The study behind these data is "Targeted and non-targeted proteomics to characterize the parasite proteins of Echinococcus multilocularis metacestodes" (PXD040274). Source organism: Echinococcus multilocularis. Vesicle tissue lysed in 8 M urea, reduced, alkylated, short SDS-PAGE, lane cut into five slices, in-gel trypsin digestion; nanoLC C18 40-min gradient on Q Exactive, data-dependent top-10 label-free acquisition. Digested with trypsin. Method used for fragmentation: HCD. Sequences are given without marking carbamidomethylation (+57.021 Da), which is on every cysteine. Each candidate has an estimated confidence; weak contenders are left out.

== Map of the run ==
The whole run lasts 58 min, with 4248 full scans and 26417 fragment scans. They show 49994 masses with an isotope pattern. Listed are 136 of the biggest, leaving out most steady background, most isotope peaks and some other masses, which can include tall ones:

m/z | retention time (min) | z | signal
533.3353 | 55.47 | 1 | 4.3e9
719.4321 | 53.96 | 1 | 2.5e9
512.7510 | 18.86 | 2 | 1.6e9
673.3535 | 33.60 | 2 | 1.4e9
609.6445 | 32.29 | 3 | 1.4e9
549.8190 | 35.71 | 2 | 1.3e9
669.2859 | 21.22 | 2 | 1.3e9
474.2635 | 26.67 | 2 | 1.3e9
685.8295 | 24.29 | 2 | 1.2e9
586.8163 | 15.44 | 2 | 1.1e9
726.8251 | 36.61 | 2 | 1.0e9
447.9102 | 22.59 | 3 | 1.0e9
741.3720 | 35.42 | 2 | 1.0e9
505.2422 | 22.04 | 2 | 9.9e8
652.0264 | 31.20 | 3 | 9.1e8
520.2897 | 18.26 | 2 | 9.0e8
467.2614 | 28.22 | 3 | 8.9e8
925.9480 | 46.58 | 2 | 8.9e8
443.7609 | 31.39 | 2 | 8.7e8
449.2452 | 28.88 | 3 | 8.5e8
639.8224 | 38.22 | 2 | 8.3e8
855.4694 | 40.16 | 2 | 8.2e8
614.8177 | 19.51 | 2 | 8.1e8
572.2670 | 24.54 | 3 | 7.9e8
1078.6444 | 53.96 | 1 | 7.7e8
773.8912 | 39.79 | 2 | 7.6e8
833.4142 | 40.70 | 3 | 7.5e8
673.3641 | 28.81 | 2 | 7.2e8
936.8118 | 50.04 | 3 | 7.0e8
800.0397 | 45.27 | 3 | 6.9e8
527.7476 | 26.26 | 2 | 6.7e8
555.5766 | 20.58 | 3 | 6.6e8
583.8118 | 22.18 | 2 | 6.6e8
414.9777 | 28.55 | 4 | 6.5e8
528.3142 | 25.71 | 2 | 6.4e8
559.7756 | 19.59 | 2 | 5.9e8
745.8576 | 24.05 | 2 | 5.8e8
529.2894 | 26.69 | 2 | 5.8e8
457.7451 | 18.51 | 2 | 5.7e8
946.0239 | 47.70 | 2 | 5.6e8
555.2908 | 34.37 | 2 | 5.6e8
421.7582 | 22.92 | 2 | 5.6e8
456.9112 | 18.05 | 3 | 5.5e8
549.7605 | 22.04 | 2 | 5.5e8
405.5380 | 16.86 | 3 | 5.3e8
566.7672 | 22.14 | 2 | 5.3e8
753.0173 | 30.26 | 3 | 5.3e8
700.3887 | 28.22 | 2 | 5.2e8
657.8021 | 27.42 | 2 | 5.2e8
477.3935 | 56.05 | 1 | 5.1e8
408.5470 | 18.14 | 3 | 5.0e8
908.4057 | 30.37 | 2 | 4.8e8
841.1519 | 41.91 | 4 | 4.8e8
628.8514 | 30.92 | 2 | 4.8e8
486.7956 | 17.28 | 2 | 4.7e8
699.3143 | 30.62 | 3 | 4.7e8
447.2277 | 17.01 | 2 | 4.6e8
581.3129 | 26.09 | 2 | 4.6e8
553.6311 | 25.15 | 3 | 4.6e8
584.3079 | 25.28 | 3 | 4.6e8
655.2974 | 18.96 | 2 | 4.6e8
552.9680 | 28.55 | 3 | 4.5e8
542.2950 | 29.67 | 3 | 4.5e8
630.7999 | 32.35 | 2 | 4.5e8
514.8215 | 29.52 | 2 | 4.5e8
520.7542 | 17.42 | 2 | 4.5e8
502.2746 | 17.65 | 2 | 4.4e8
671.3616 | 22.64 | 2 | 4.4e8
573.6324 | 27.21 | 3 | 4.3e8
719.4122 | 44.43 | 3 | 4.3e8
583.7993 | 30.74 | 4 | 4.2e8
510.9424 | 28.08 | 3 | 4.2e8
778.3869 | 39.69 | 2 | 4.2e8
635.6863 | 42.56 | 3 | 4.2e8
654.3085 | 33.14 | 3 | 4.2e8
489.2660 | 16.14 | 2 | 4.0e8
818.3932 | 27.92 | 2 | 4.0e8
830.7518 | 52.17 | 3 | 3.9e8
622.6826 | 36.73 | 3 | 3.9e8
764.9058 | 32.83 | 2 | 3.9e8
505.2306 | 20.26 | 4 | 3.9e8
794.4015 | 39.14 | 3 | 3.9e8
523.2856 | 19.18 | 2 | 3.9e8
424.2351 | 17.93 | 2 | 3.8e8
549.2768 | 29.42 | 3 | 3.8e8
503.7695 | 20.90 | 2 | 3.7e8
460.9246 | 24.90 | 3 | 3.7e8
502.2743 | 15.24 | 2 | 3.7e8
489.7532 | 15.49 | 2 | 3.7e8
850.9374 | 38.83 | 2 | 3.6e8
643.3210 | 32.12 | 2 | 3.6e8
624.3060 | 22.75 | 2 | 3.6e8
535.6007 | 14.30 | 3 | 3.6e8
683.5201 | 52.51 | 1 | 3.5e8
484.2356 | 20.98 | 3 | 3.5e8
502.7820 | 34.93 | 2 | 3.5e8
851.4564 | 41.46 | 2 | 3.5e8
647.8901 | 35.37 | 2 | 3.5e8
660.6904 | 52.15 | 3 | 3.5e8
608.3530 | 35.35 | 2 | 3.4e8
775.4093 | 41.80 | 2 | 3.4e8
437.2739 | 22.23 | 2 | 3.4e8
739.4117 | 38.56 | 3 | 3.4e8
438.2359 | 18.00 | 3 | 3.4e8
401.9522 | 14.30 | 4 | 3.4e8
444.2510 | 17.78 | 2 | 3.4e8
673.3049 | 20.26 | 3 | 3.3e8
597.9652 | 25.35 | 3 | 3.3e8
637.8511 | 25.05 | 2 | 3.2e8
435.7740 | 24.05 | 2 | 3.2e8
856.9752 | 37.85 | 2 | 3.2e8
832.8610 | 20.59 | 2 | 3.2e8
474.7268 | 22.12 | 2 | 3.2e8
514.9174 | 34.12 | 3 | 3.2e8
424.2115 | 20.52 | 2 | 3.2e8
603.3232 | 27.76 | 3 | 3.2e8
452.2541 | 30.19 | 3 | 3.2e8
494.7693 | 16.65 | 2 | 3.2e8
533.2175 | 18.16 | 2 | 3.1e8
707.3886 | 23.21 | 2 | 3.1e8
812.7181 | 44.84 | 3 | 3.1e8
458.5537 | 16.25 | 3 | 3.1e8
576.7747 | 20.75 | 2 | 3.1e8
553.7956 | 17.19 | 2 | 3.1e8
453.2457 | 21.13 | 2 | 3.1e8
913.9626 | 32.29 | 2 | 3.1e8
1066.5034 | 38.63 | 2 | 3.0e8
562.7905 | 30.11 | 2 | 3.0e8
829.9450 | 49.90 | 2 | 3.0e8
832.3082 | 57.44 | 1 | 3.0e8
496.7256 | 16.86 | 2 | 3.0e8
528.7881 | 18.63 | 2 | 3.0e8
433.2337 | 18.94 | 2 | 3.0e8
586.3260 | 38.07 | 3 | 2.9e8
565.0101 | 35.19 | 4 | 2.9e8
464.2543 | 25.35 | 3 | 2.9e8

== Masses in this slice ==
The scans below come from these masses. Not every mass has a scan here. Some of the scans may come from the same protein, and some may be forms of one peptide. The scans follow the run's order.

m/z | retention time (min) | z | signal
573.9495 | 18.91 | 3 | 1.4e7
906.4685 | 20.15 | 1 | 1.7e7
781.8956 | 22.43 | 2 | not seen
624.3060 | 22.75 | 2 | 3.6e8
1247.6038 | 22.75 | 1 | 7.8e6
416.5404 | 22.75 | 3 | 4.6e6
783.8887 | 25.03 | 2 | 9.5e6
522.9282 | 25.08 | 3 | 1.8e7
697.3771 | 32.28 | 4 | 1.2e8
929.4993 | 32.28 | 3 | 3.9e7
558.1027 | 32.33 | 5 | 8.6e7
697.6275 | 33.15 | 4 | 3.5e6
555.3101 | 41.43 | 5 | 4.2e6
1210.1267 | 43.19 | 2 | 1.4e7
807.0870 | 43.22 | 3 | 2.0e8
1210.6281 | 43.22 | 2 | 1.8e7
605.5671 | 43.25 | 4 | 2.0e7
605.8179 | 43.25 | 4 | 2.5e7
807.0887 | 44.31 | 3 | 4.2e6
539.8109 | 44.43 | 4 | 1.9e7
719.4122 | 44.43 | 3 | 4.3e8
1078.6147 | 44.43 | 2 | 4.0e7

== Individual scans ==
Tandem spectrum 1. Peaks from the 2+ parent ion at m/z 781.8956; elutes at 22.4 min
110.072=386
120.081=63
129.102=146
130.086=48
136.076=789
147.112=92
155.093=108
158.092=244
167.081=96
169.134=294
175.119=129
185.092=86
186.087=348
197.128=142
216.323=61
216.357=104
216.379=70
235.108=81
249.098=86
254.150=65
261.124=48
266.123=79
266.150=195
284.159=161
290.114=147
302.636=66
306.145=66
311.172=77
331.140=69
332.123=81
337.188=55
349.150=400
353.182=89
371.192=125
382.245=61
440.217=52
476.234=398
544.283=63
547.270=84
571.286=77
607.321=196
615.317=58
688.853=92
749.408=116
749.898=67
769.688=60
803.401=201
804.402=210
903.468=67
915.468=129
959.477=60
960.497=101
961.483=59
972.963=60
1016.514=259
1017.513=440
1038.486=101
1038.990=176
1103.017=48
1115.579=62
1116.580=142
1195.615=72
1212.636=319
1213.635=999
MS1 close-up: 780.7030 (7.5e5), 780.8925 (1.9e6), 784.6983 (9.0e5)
Matched peaks: 175.119 y1+ +R | 544.283 y6+ | 615.317 y7+ +A | 803.401 y9+ +ST | 1016.514 y12+ +GGV | 1115.579 y13+ +V | 1212.636 y14+ +P | 186.087 b2+ +NA | 349.150 b3+ +Y | 1195.615 y14-NH3+ | 331.140 b3-H2O+ | 332.123 b3-NH3+ | 158.092 a2+ | 254.150 internal PVG | 311.172 internal PVGG | 136.076 imm(Y) | 804.402 y9+ M+1 | 1017.513 y12+ M+1 | 1116.580 y13+ M+1 | 1213.635 y14+ M+1
Suggested sequence: NAYPVGGVSTASGPGAR picked at isotope +2 - 99%
Protein: Calcium-transporting ATPase (EmuJ_001008200, A0A068YGB3)

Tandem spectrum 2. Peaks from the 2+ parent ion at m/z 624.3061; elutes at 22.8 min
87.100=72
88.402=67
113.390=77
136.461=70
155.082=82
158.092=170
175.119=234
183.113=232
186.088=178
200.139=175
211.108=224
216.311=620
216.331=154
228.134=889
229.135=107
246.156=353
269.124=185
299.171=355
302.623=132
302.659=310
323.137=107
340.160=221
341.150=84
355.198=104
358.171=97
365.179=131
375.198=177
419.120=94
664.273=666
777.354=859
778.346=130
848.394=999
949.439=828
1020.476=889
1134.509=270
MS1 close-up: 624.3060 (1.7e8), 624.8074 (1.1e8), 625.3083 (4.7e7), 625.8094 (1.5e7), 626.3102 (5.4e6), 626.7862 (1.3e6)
Matched peaks: 175.119 y1+ +R | 246.156 y2+ +A | 375.198 y3+ +E | 664.273 y5+ +CE | 777.354 y6+ +I | 848.394 y7+ +A | 949.439 y8+ +T | 1020.476 y9+ +A | 1134.509 y10+ +N | 228.134 b2+ +IN | 299.171 b3+ +A | 158.092 y1-NH3+ | 358.171 y3-NH3+ | 211.108 b2-NH3+ | 200.139 a2+ | 186.088 internal NA | 419.120 internal CEE
Suggested sequence: INATAICEEAR - 99%
Protein: transketolase (EmuJ_000103100, A0A077RCQ5)

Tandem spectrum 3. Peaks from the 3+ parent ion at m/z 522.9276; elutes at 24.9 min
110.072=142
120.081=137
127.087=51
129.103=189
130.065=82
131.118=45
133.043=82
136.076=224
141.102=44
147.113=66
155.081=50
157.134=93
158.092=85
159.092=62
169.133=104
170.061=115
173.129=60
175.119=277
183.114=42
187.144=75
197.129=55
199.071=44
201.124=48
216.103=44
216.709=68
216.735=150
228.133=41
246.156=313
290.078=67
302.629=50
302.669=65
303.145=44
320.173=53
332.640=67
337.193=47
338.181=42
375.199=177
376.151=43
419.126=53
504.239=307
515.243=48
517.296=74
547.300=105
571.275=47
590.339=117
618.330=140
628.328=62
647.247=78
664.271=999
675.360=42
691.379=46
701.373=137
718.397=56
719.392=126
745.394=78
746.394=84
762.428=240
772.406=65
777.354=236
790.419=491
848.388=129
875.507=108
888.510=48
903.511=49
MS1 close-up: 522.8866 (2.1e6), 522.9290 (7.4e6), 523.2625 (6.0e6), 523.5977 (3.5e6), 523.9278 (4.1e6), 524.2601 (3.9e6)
Against scan 2, this peptide measures about 319.16 Da heavier. Shared peaks include that scan's y1+, y2+, y3+, y5+, y6+ and y7+. Shifted by that mass: scan 2's b2+ to 547.300 (b4+ here), b3+ to 618.330 (b5+ here).
Matched peaks: 175.119 y1+ +R | 246.156 y2+ +A | 375.199 y3+ +E | 504.239 y4+ +E | 664.271 y5+ +C | 332.640 y5++ | 777.354 y6+ +I | 848.388 y7+ +A | 320.173 b2+ +YR | 547.300 b4+ +IN | 618.330 b5+ +A | 719.392 b6+ +T | 790.419 b7+ +A | 903.511 b8+ +I | 158.092 y1-NH3+ | 647.247 y5-NH3+ | 303.145 b2-NH3+ | 701.373 b6-H2O+ | 772.406 b7-H2O+ | 590.339 a5+ | 762.428 a7+ | 875.507 a8+ | 228.133 internal IN | 290.078 internal CE | 419.126 internal CEE | 133.043 imm(C(cam)) | 136.076 imm(Y)
Suggested sequence: YRINATAICEEAR - 99%
Protein: transketolase (EmuJ_000103100, A0A077RCQ5)

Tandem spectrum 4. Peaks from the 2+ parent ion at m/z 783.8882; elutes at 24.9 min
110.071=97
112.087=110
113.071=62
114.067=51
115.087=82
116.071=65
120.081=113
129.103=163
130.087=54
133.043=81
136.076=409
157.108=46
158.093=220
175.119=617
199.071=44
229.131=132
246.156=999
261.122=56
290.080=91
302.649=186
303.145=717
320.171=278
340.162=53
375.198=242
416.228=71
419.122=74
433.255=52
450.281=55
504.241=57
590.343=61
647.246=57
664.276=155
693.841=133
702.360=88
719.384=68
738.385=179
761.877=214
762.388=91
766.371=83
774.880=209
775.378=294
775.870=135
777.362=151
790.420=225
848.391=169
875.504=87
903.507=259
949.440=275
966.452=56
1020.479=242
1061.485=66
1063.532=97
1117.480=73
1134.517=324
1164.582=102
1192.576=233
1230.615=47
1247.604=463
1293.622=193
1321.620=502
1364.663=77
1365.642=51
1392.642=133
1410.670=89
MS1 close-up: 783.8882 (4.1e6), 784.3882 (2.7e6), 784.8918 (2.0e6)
The same neutral mass as scan 3, at another charge and at about the same time. Shared peaks include scan 3's b8+, y1+, y2+, y3+, y4+, y5+, y6+ and y7+.
Matched peaks: 175.119 y1+ +R | 246.156 y2+ +A | 375.198 y3+ +E | 504.241 y4+ +E | 664.276 y5+ +C | 777.362 y6+ +I | 848.391 y7+ +A | 949.440 y8+ +T | 1020.479 y9+ +A | 1134.517 y10+ +N | 1247.604 y11+ +I | 702.360 y12++ +R | 320.171 b2+ +YR | 433.255 b3+ +I | 719.384 b6+ +NAT | 790.420 b7+ +A | 903.507 b8+ +I | 1063.532 b9+ +C | 1192.576 b10+ +E | 1321.620 b11+ +E | 157.108 y1-H2O+ | 158.093 y1-NH3+ | 229.131 y2-NH3+ | 647.246 y5-NH3+ | 693.841 y12-NH3++ | 303.145 b2-NH3+ | 416.228 b3-NH3+ | 875.504 a8+ | 1164.582 a10+ | 1293.622 a11+ | 774.880 p-H2O++ | 775.378 p-NH3++ | 290.080 internal CE | 419.122 internal CEE | 112.087 imm(R-NH3) | 133.043 imm(C(cam)) | 136.076 imm(Y)
Suggested sequence: YRINATAICEEAR - 99%
Protein: transketolase (EmuJ_000103100, A0A077RCQ5)

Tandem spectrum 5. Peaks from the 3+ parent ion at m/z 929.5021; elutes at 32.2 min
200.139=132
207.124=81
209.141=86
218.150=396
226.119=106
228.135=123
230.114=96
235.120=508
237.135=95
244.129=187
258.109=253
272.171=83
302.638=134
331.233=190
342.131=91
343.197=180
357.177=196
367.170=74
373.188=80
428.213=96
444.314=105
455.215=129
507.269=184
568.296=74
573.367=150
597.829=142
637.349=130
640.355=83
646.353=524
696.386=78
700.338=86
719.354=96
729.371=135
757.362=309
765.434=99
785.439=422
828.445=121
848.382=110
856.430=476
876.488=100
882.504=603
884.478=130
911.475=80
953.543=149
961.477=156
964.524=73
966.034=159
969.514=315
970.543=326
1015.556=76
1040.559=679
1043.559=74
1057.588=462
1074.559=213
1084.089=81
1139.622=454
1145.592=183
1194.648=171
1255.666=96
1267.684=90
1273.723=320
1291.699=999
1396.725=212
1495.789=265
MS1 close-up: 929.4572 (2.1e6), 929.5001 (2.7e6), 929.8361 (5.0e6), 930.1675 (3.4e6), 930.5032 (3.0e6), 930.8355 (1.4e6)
Matched peaks: 218.150 y2+ +AK | 331.233 y3+ +L | 444.314 y4+ +L | 785.439 y7+ +PDE | 1057.588 y10+ +SGK | 1194.648 y11+ +H | 597.829 y11++ | 1291.699 y12+ +P | 646.353 y12++ | 966.034 y18++ | 1084.089 y20++ +HV | 244.129 b3+ +GVS | 757.362 b7+ | 856.430 b8+ +V | 969.514 b9+ +L | 1040.559 b10+ +A | 1139.622 b11+ +V | 1267.684 b12+ +Q | 1396.725 b13+ +E | 1495.789 b14+ +V | 200.139 y2-H2O+ | 637.349 y12-H2O++ | 226.119 b3-H2O+ | 373.188 b4-H2O+ | 729.371 a7+ | 207.124 internal PH-CO | 209.141 internal HV-CO | 228.135 internal VQ | 230.114 internal TQ | 235.120 internal PH | 237.135 internal HV | 258.109 internal QE | 342.131 internal PDE | 357.177 internal VQE | 367.170 internal TQH | 428.213 internal AVQE | 455.215 internal PDEL | 507.269 internal PHSGK | 568.296 internal PDELL
Suggested sequence: GVSFTQHVLAVQEVPHSGKPDELLAK - 99%
Protein: transketolase (EmuJ_000103100, A0A077RCQ5)

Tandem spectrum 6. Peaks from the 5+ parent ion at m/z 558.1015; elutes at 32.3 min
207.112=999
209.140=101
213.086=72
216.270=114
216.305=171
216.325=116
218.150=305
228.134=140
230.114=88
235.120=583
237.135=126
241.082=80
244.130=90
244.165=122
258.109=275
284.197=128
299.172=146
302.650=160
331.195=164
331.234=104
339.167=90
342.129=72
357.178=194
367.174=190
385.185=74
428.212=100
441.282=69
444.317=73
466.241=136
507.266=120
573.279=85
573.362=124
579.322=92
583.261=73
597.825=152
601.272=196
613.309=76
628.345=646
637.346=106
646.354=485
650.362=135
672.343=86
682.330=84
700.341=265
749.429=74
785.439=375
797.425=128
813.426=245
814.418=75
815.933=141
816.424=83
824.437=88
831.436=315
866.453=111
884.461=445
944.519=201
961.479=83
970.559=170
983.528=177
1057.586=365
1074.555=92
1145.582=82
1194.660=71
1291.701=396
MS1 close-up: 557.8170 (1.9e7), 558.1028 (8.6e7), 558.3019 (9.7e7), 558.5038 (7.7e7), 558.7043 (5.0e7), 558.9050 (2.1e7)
The same neutral mass as scan 5, at another charge and at about the same time. Recurring here: that scan's y3+, y4+, y7+, y10+, y11+, y11++, y12+ and y12++.
Matched peaks: 218.150 y2+ +AK | 331.234 y3+ +L | 444.317 y4+ +L | 573.362 y5+ +E | 785.439 y7+ +PD | 970.559 y9+ +GK | 1057.586 y10+ +S | 1194.660 y11+ +H | 597.825 y11++ | 1291.701 y12+ +P | 646.354 y12++ | 824.437 y15++ +QEV | 244.130 b3+ +GVS | 637.346 y12-H2O++ | 815.933 y15-NH3++ | 284.197 internal VLA | 299.172 internal AVQ | 339.167 internal VQE-H2O | 342.129 internal PDE | 357.178 internal VQE | 367.174 internal TQH | 428.212 internal AVQE | 466.241 internal TQHV | 507.266 internal PHSGK
Suggested sequence: GVSFTQHVLAVQEVPHSGKPDELLAK - 90%
Protein: transketolase (EmuJ_000103100, A0A077RCQ5)

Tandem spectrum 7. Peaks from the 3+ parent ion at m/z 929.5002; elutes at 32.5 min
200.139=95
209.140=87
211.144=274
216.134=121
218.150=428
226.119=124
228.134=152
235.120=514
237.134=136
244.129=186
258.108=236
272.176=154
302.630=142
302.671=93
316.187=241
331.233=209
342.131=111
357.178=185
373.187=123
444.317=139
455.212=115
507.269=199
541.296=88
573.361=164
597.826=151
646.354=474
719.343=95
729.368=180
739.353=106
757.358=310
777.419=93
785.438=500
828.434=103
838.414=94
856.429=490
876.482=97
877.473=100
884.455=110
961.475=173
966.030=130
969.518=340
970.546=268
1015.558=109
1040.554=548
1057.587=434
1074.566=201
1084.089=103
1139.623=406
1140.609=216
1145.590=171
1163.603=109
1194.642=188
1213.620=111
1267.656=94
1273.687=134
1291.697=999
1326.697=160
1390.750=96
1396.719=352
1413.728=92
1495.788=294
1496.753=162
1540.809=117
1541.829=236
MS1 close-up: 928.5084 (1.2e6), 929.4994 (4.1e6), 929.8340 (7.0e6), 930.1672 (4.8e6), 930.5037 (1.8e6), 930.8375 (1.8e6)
Same precursor as scan 5 and at about the same time. Recurring here: that scan's y7+, y10+, y11+, y11++, y12+, y12++, y18++ and y20++.
Matched peaks: 218.150 y2+ +AK | 331.233 y3+ +L | 444.317 y4+ +L | 573.361 y5+ +E | 785.438 y7+ +PD | 970.546 y9+ +GK | 1057.587 y10+ +S | 1194.642 y11+ +H | 597.826 y11++ | 1291.697 y12+ +P | 646.354 y12++ | 1390.750 y13+ +V | 966.030 y18++ | 1015.558 y19++ +V | 1084.089 y20++ +H | 877.473 y24+++ | 244.129 b3+ +GVS | 757.358 b7+ | 856.429 b8+ +V | 969.518 b9+ +L | 1040.554 b10+ +A | 1139.623 b11+ +V | 1396.719 b13+ +QE | 1495.788 b14+ +V | 200.139 y2-H2O+ | 1273.687 y12-H2O+ | 226.119 b3-H2O+ | 373.187 b4-H2O+ | 739.353 b7-H2O+ | 838.414 b8-H2O+ | 216.134 a3+ | 729.368 a7+ | 828.434 a8+ | 209.140 internal HV-CO | 228.134 internal VQ | 235.120 internal PH | 237.134 internal HV | 258.108 internal QE | 342.131 internal PDE | 357.178 internal VQE | 455.212 internal PDEL | 507.269 internal PHSGK
Suggested sequence: GVSFTQHVLAVQEVPHSGKPDELLAK - 99%
Protein: transketolase (EmuJ_000103100, A0A077RCQ5)

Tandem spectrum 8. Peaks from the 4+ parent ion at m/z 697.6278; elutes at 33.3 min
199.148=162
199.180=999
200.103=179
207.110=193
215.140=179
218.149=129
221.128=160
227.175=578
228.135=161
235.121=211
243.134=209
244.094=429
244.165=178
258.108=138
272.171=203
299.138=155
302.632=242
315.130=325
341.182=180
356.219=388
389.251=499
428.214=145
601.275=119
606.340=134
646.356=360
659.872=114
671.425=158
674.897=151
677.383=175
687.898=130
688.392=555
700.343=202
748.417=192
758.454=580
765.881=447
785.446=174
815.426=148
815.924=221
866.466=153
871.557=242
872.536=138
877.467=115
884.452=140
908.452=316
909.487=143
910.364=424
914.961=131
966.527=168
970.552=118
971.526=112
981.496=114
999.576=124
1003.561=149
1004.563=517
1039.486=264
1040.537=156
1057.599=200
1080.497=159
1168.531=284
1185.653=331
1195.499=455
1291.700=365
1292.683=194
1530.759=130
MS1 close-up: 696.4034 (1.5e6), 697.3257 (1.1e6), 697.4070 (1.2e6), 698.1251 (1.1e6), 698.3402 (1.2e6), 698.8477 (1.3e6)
Matched peaks: 218.149 y2+ +AK | 688.392 y6+ | 785.446 y7+ +P | 970.552 y9+ +GK | 1057.599 y10+ +S | 1291.700 y12+ +PH | 646.356 y12++ | 909.487 y17++ | 677.383 y19+++ +VL | 877.467 y24+++ | 1040.537 b10+ | 815.426 y15-H2O++ | 815.924 y15-NH3++
Suggested sequence: GVSFTQHVLAVQEVPHSGKPDELLAK picked at isotope +1 - 90%
Protein: transketolase (EmuJ_000103100, A0A077RCQ5)

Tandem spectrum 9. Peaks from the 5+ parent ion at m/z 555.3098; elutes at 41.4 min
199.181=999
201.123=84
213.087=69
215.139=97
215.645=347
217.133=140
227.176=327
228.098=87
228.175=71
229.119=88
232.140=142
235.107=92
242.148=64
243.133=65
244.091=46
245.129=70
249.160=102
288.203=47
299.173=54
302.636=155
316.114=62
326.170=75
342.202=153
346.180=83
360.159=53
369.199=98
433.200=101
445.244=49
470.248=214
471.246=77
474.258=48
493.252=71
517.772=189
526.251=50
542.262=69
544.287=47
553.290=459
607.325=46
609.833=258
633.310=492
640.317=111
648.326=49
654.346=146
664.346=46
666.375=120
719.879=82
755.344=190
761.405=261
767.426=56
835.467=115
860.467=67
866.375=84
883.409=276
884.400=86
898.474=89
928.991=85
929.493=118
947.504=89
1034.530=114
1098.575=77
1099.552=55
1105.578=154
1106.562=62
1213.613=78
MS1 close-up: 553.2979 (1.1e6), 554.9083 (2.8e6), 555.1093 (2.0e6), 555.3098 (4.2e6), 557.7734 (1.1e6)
Matched peaks: 232.140 y2+ +GR | 369.199 y3+ +H | 470.248 y4+ +T | 633.310 y5+ +Y | 761.405 y6+ +K | 860.467 y7+ +V | 947.504 y8+ +S | 474.258 y8++ | 1034.530 y9+ +S | 517.772 y9++ | 1105.578 y10+ +A | 553.290 y10++ | 609.833 y11++ +I | 666.375 y12++ +L | 928.991 y17++ | 227.176 b2+ +II | 342.202 b3+ +D | 929.493 y8-H2O+ | 544.287 y10-H2O++ | 199.181 a2+ | 201.123 internal TV | 213.087 internal DP | 215.139 internal EL-CO | 217.133 internal PF-CO | 229.119 internal ID | 243.133 internal EL | 245.129 internal PF | 316.114 internal DAE | 326.170 internal IDP | 445.244 internal PFTV | 526.251 internal PIDAE
Suggested sequence: IIDPFTVKPIDAELIASSVKYTHGR picked at isotope +2 - 99%
Protein: transketolase (EmuJ_000103100, A0A077RCQ5)

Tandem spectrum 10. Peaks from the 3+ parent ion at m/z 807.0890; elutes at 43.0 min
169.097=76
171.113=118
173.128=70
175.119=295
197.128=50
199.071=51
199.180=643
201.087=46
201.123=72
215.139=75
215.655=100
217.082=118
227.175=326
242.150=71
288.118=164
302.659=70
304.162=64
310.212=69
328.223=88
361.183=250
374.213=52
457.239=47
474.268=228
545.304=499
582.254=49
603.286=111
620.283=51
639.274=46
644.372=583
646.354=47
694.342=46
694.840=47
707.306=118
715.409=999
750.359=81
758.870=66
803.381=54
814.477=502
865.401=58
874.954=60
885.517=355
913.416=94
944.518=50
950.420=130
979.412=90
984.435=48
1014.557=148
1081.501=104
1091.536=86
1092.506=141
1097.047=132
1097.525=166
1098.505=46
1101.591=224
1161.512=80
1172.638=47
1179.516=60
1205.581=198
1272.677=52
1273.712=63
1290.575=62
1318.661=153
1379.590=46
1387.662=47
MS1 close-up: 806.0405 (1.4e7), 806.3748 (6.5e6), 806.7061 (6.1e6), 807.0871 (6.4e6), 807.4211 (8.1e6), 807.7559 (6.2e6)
Matched peaks: 175.119 y1+ +R | 304.162 y2+ +E | 361.183 y3+ +G | 474.268 y4+ +L | 545.304 y5+ +A | 644.372 y6+ +V | 715.409 y7+ +A | 814.477 y8+ +V | 885.517 y9+ +A | 1014.557 y10+ +E | 1101.591 y11+ +S | 874.954 y18++ | 1097.047 y22++ | 227.175 b2+ +LI | 328.223 b3+ +T | 1091.536 b10+ | 1205.581 b12+ +GG | 1318.661 b13+ +L | 457.239 y4-NH3+ | 310.212 b3-H2O+ | 694.342 b14-H2O++ | 758.870 b15-H2O++ | 199.180 a2+ | 171.113 internal GL | 173.128 internal TV-CO | 197.128 internal IT-H2O | 199.071 internal SE-H2O | 201.087 internal EA | 201.123 internal TV | 215.139 internal IT | 217.082 internal SE | 242.150 internal AVA | 288.118 internal SEA | 694.840 b14-H2O++ M+1
Suggested sequence: LITVEDHGPEGGLSEAVAVALGER - 99%
Protein: transketolase (EmuJ_000103100, A0A077RCQ5)

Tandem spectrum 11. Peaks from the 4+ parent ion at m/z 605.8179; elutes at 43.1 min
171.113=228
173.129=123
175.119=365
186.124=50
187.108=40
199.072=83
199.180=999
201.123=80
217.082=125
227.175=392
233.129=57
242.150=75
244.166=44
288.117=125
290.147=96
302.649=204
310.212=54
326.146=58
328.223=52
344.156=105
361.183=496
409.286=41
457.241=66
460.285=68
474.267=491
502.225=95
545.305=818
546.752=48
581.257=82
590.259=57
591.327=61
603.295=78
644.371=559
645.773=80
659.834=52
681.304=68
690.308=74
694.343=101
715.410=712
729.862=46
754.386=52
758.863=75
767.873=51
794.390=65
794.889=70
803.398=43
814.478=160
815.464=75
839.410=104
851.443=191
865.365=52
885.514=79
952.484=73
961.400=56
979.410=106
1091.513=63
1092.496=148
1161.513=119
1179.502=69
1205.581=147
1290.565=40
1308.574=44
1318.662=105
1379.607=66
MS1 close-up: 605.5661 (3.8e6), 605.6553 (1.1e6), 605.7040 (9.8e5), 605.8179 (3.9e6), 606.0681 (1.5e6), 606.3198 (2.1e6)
Matched peaks: 175.119 y1+ +R | 361.183 y3+ +GE | 474.267 y4+ +L | 545.305 y5+ +A | 644.371 y6+ +V | 715.410 y7+ +A | 814.478 y8+ +V | 885.514 y9+ +A | 227.175 b2+ +LI | 328.223 b3+ +T | 1205.581 b12+ | 603.295 b12++ | 1318.662 b13+ +L | 659.834 b13++ | 767.873 b15++ +SE | 803.398 b16++ +A | 344.156 y3-NH3+ | 457.241 y4-NH3+ | 310.212 b3-H2O+ | 694.343 b14-H2O++ | 758.863 b15-H2O++ | 794.390 b16-H2O++ | 199.180 a2+ | 171.113 internal GL | 173.129 internal TV-CO | 199.072 internal SE-H2O | 201.123 internal TV | 217.082 internal SE | 242.150 internal AVA | 288.117 internal SEA | 794.889 b16-H2O++ M+1
Suggested sequence: LITVEDHGPEGGLSEAVAVALGER picked at isotope +1 - 99%
Protein: transketolase (EmuJ_000103100, A0A077RCQ5)

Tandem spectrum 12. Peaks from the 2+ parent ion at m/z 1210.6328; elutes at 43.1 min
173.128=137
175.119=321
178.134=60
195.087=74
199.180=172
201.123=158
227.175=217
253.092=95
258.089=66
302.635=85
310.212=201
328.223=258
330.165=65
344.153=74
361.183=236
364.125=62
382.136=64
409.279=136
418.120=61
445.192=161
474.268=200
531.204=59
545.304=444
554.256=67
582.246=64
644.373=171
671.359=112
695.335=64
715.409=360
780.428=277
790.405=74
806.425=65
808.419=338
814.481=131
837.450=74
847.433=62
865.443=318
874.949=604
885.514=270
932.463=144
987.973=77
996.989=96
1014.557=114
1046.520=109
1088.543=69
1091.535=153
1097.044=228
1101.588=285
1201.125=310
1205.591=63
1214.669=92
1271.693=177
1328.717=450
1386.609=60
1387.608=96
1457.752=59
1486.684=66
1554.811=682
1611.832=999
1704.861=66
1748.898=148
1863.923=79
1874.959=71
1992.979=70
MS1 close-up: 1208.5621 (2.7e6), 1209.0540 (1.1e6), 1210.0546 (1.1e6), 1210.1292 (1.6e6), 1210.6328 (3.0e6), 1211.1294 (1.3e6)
Matched peaks: 175.119 y1+ +R | 361.183 y3+ +GE | 474.268 y4+ +L | 545.304 y5+ +A | 644.373 y6+ +V | 715.409 y7+ +A | 814.481 y8+ +V | 885.514 y9+ +A | 1014.557 y10+ +E | 1101.588 y11+ +S | 1214.669 y12+ +L | 1271.693 y13+ +G | 1328.717 y14+ +G | 1457.752 y15+ +E | 1554.811 y16+ +P | 1611.832 y17+ +G | 806.425 y17++ | 1748.898 y18+ +H | 874.949 y18++ | 1863.923 y19+ +D | 932.463 y19++ | 996.989 y20++ +E | 1046.520 y21++ +V | 1097.044 y22++ +T | 227.175 b2+ +LI | 328.223 b3+ +T | 671.359 b6+ +VED | 808.419 b7+ +H | 865.443 b8+ +G | 1091.535 b10+ +PE | 1874.959 b19+ | 344.153 y3-NH3+ | 987.973 y20-H2O++ | 310.212 b3-H2O+ | 409.279 b4-H2O+ | 790.405 b7-H2O+ | 847.433 b8-H2O+ | 199.180 a2+ | 780.428 a7+ | 837.450 a8+ | 1201.125 p-H2O++ | 173.128 internal TV-CO | 195.087 internal HG | 201.123 internal TV | 253.092 internal DH | 330.165 internal TVE | 364.125 internal EDH-H2O | 382.136 internal EDH | 445.192 internal TVED
Suggested sequence: LITVEDHGPEGGLSEAVAVALGER picked at isotope +1 - 99%
Protein: transketolase (EmuJ_000103100, A0A077RCQ5)

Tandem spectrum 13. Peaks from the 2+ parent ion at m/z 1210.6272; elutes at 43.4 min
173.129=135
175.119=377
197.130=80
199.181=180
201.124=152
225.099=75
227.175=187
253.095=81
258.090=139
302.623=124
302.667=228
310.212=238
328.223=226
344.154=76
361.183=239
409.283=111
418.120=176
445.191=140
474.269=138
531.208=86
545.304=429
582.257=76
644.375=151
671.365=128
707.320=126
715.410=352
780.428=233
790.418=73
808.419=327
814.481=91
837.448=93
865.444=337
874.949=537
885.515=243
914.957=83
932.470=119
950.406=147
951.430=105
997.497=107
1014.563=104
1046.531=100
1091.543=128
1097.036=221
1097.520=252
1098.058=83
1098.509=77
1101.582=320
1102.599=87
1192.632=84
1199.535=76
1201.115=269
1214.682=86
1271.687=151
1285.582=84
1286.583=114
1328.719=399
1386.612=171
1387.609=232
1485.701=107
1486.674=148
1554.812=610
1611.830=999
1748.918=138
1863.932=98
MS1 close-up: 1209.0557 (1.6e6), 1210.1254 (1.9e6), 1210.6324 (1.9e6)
Matched peaks: 175.119 y1+ +R | 361.183 y3+ +GE | 474.269 y4+ +L | 545.304 y5+ +A | 644.375 y6+ +V | 715.410 y7+ +A | 814.481 y8+ +V | 885.515 y9+ +A | 1014.563 y10+ +E | 1101.582 y11+ +S | 1214.682 y12+ +L | 1271.687 y13+ +G | 1328.719 y14+ +G | 1554.812 y16+ +PE | 1611.830 y17+ +G | 1748.918 y18+ +H | 874.949 y18++ | 1863.932 y19+ +D | 932.470 y19++ | 1046.531 y21++ +VE | 1097.036 y22++ +T | 227.175 b2+ +LI | 328.223 b3+ +T | 671.365 b6+ +VED | 808.419 b7+ +H | 865.444 b8+ +G | 1091.543 b10+ +PE | 344.154 y3-NH3+ | 310.212 b3-H2O+ | 409.283 b4-H2O+ | 790.418 b7-H2O+ | 199.181 a2+ | 780.428 a7+ | 837.448 a8+ | 1201.115 p-H2O++ | 173.129 internal TV-CO | 201.124 internal TV | 225.099 internal DH-CO | 253.095 internal DH | 445.191 internal TVED
Suggested sequence: LITVEDHGPEGGLSEAVAVALGER picked at isotope +1 - 99%
Protein: transketolase (EmuJ_000103100, A0A077RCQ5)

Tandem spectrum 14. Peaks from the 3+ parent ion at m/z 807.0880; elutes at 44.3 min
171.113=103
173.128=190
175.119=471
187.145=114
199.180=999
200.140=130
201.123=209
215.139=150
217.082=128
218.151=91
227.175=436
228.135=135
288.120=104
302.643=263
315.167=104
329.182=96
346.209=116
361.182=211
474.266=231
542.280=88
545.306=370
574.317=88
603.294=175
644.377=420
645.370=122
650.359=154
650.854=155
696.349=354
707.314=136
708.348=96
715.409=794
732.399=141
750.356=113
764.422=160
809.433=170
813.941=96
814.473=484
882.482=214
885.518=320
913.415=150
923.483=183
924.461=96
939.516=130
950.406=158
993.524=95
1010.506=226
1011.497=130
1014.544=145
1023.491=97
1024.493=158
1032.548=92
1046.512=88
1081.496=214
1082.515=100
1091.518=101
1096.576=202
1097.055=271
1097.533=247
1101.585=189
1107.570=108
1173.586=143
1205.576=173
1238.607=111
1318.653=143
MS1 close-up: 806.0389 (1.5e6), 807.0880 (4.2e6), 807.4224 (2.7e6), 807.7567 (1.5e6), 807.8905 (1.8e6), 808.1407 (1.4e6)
The same precursor as scan 10. Recurring here: scan 10's y5+, y6+, y7+, y8+, y9+, y10+, y11+ and y22++.
Matched peaks: 175.119 y1+ +R | 361.182 y3+ +GE | 474.266 y4+ +L | 545.306 y5+ +A | 644.377 y6+ +V | 715.409 y7+ +A | 814.473 y8+ +V | 885.518 y9+ +A | 1014.544 y10+ +E | 1101.585 y11+ +S | 1046.512 y21++ | 1097.055 y22++ +T | 227.175 b2+ +LI | 1091.518 b10+ | 1205.576 b12+ +GG | 603.294 b12++ | 1318.653 b13+ +L | 199.180 a2+ | 171.113 internal GL | 173.128 internal TV-CO | 187.145 internal IT-CO | 201.123 internal TV | 215.139 internal IT | 217.082 internal SE | 228.135 internal GGL | 288.120 internal SEA | 315.167 internal GGLS
Suggested sequence: LITVEDHGPEGGLSEAVAVALGER - 99%
Protein: transketolase (EmuJ_000103100, A0A077RCQ5)

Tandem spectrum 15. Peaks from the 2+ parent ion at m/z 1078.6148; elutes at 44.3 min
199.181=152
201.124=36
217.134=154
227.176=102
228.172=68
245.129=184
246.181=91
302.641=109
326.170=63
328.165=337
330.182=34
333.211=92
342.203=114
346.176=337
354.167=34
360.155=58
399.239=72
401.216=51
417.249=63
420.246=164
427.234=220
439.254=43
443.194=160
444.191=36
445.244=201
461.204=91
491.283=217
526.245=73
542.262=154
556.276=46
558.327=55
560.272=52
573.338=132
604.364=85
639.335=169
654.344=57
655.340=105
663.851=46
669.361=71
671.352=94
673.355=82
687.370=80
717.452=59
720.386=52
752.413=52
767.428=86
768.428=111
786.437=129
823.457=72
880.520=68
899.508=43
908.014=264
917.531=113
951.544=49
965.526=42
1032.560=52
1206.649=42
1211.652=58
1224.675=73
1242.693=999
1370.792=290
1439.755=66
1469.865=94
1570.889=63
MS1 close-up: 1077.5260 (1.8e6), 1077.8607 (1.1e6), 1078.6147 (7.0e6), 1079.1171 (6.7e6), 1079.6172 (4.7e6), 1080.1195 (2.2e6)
Matched peaks: 246.181 y2+ +VK | 333.211 y3+ +S | 420.246 y4+ +S | 491.283 y5+ +A | 604.364 y6+ +I | 717.452 y7+ +L | 917.531 y9+ +AE | 1032.560 y10+ +D | 1242.693 y12+ +PI | 1370.792 y13+ +K | 1469.865 y14+ +V | 1570.889 y15+ +T | 908.014 y17++ +PF | 965.526 y18++ +D | 227.176 b2+ +II | 342.203 b3+ +D | 439.254 b4+ +P | 687.370 b6+ +FT | 786.437 b7+ +V | 1439.755 b13+ | 720.386 b13++ | 228.172 y2-H2O+ | 899.508 y9-H2O+ | 1224.675 y12-H2O+ | 669.361 b6-H2O+ | 768.428 b7-H2O+ | 199.181 a2+ | 201.124 internal TV | 217.134 internal PF-CO | 245.129 internal PF | 326.170 internal IDP | 328.165 internal PFT-H2O | 346.176 internal PFT | 360.155 internal DPF | 445.244 internal PFTV | 461.204 internal DPFT | 573.338 internal PFTVK | 639.335 internal PIDAEL
Suggested sequence: IIDPFTVKPIDAELIASSVK - 99%
Protein: transketolase (EmuJ_000103100, A0A077RCQ5)

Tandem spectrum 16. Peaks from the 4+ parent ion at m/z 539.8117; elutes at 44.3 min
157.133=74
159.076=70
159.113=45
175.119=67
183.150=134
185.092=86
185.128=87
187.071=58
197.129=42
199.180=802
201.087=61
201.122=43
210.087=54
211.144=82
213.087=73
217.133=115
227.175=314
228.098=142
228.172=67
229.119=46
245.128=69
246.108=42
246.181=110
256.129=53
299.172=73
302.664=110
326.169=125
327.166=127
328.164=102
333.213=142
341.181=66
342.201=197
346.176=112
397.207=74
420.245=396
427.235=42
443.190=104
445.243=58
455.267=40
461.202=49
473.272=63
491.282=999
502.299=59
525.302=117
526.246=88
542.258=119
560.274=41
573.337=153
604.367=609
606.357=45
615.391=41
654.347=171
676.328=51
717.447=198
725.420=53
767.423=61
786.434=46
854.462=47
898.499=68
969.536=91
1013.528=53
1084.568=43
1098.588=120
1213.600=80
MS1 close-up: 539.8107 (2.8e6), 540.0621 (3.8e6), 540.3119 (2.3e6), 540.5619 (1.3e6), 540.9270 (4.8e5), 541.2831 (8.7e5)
The same neutral mass as scan 15, at another charge and at about the same time. Recurring here: scan 15's b3+, b7+, y2+, y3+, y4+, y5+, y6+ and y7+.
Matched peaks: 246.181 y2+ +VK | 333.213 y3+ +S | 420.245 y4+ +S | 491.282 y5+ +A | 604.367 y6+ +I | 717.447 y7+ +L | 227.175 b2+ +II | 342.201 b3+ +D | 786.434 b7+ | 228.172 y2-H2O+ | 473.272 y5-H2O+ | 199.180 a2+ | 157.133 internal IA-CO | 159.076 internal AS | 183.150 internal PI-CO | 185.092 internal DP-CO | 185.128 internal IA | 187.071 internal DA | 201.087 internal AE | 201.122 internal TV | 211.144 internal PI | 213.087 internal DP | 217.133 internal PF-CO | 228.098 internal ASS-H2O | 229.119 internal ID | 245.128 internal PF | 246.108 internal ASS | 326.169 internal IDP | 328.164 internal PFT-H2O | 346.176 internal PFT | 397.207 internal PIDA | 445.243 internal PFTV | 461.202 internal DPFT | 573.337 internal PFTVK
Suggested sequence: IIDPFTVKPIDAELIASSVK - 99%
Protein: transketolase (EmuJ_000103100, A0A077RCQ5)

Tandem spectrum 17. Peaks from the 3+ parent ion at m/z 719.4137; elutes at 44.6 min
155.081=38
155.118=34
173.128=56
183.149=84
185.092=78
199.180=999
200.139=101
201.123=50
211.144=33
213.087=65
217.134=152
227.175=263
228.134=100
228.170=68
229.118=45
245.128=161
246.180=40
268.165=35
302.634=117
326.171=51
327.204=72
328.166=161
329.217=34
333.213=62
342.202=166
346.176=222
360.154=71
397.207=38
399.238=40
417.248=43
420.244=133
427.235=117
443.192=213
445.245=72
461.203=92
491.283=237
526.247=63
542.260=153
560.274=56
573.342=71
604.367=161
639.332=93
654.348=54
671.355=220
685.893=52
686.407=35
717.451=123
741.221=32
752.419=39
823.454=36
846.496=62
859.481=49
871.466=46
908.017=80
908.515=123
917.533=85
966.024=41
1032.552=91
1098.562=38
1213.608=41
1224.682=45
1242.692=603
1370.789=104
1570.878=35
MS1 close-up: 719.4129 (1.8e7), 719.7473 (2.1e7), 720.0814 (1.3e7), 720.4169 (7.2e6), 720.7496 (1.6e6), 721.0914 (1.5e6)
The same neutral mass as scan 16, at another charge and at about the same time. Shared peaks include that scan's b2+, b3+, y2+, y3+, y4+, y5+, y6+ and y7+.
Matched peaks: 246.180 y2+ +VK | 333.213 y3+ +S | 420.244 y4+ +S | 491.283 y5+ +A | 604.367 y6+ +I | 717.451 y7+ +L | 846.496 y8+ +E | 917.533 y9+ +A | 1032.552 y10+ +D | 1242.692 y12+ +PI | 1370.789 y13+ +K | 685.893 y13++ | 1570.878 y15+ +TV | 859.481 y16++ +F | 908.017 y17++ +P | 227.175 b2+ +II | 342.202 b3+ +D | 228.170 y2-H2O+ | 1224.682 y12-H2O+ | 199.180 a2+ | 173.128 internal TV-CO | 183.149 internal PI-CO | 185.092 internal DP-CO | 201.123 internal TV | 211.144 internal PI | 213.087 internal DP | 217.134 internal PF-CO | 229.118 internal ID | 245.128 internal PF | 326.171 internal IDP | 328.166 internal PFT-H2O | 329.217 internal TVK | 346.176 internal PFT | 360.154 internal DPF | 397.207 internal PIDA | 445.245 internal PFTV | 461.203 internal DPFT | 526.247 internal PIDAE | 573.342 internal PFTVK | 639.332 internal PIDAEL | 908.515 y17++ M+1
Suggested sequence: IIDPFTVKPIDAELIASSVK - 99%
Protein: transketolase (EmuJ_000103100, A0A077RCQ5)

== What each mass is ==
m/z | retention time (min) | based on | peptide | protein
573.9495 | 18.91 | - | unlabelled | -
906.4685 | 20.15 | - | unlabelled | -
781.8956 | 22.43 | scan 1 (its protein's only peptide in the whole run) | NAYPVGGVSTASGPGAR picked at isotope +2 | Calcium-transporting ATPase (A0A068YGB3) (rests on one peptide)
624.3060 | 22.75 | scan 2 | INATAICEEAR | transketolase (A0A077RCQ5)
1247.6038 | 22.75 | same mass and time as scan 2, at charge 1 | INATAICEEAR | transketolase (A0A077RCQ5)
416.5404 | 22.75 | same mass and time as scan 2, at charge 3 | INATAICEEAR | transketolase (A0A077RCQ5)
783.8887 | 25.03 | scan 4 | YRINATAICEEAR | transketolase (A0A077RCQ5)
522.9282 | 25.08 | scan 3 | YRINATAICEEAR | transketolase (A0A077RCQ5)
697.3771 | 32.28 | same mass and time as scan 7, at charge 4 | GVSFTQHVLAVQEVPHSGKPDELLAK | transketolase (A0A077RCQ5)
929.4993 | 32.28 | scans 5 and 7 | GVSFTQHVLAVQEVPHSGKPDELLAK | transketolase (A0A077RCQ5)
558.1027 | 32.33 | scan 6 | GVSFTQHVLAVQEVPHSGKPDELLAK | transketolase (A0A077RCQ5)
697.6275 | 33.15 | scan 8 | GVSFTQHVLAVQEVPHSGKPDELLAK picked at isotope +1 | transketolase (A0A077RCQ5)
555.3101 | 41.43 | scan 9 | IIDPFTVKPIDAELIASSVKYTHGR picked at isotope +2 | transketolase (A0A077RCQ5)
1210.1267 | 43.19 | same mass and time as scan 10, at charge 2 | LITVEDHGPEGGLSEAVAVALGER | transketolase (A0A077RCQ5)
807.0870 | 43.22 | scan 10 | LITVEDHGPEGGLSEAVAVALGER | transketolase (A0A077RCQ5)
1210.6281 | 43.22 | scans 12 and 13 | LITVEDHGPEGGLSEAVAVALGER picked at isotope +1 | transketolase (A0A077RCQ5)
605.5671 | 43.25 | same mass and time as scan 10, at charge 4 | LITVEDHGPEGGLSEAVAVALGER | transketolase (A0A077RCQ5)
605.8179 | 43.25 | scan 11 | LITVEDHGPEGGLSEAVAVALGER picked at isotope +1 | transketolase (A0A077RCQ5)
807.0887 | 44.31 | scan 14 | LITVEDHGPEGGLSEAVAVALGER | transketolase (A0A077RCQ5)
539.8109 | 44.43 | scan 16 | IIDPFTVKPIDAELIASSVK | transketolase (A0A077RCQ5)
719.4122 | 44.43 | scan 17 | IIDPFTVKPIDAELIASSVK | transketolase (A0A077RCQ5)
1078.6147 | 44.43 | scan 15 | IIDPFTVKPIDAELIASSVK | transketolase (A0A077RCQ5)

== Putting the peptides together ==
- Scans 2, 3, 4, 5, 6, 7, 8, 9, 10, 11, 12, 13, 14, 15, 16 and 17: 6 peptides of transketolase (EmuJ_000103100, A0A077RCQ5). These scans cover residues 533-620 of its 625 residues.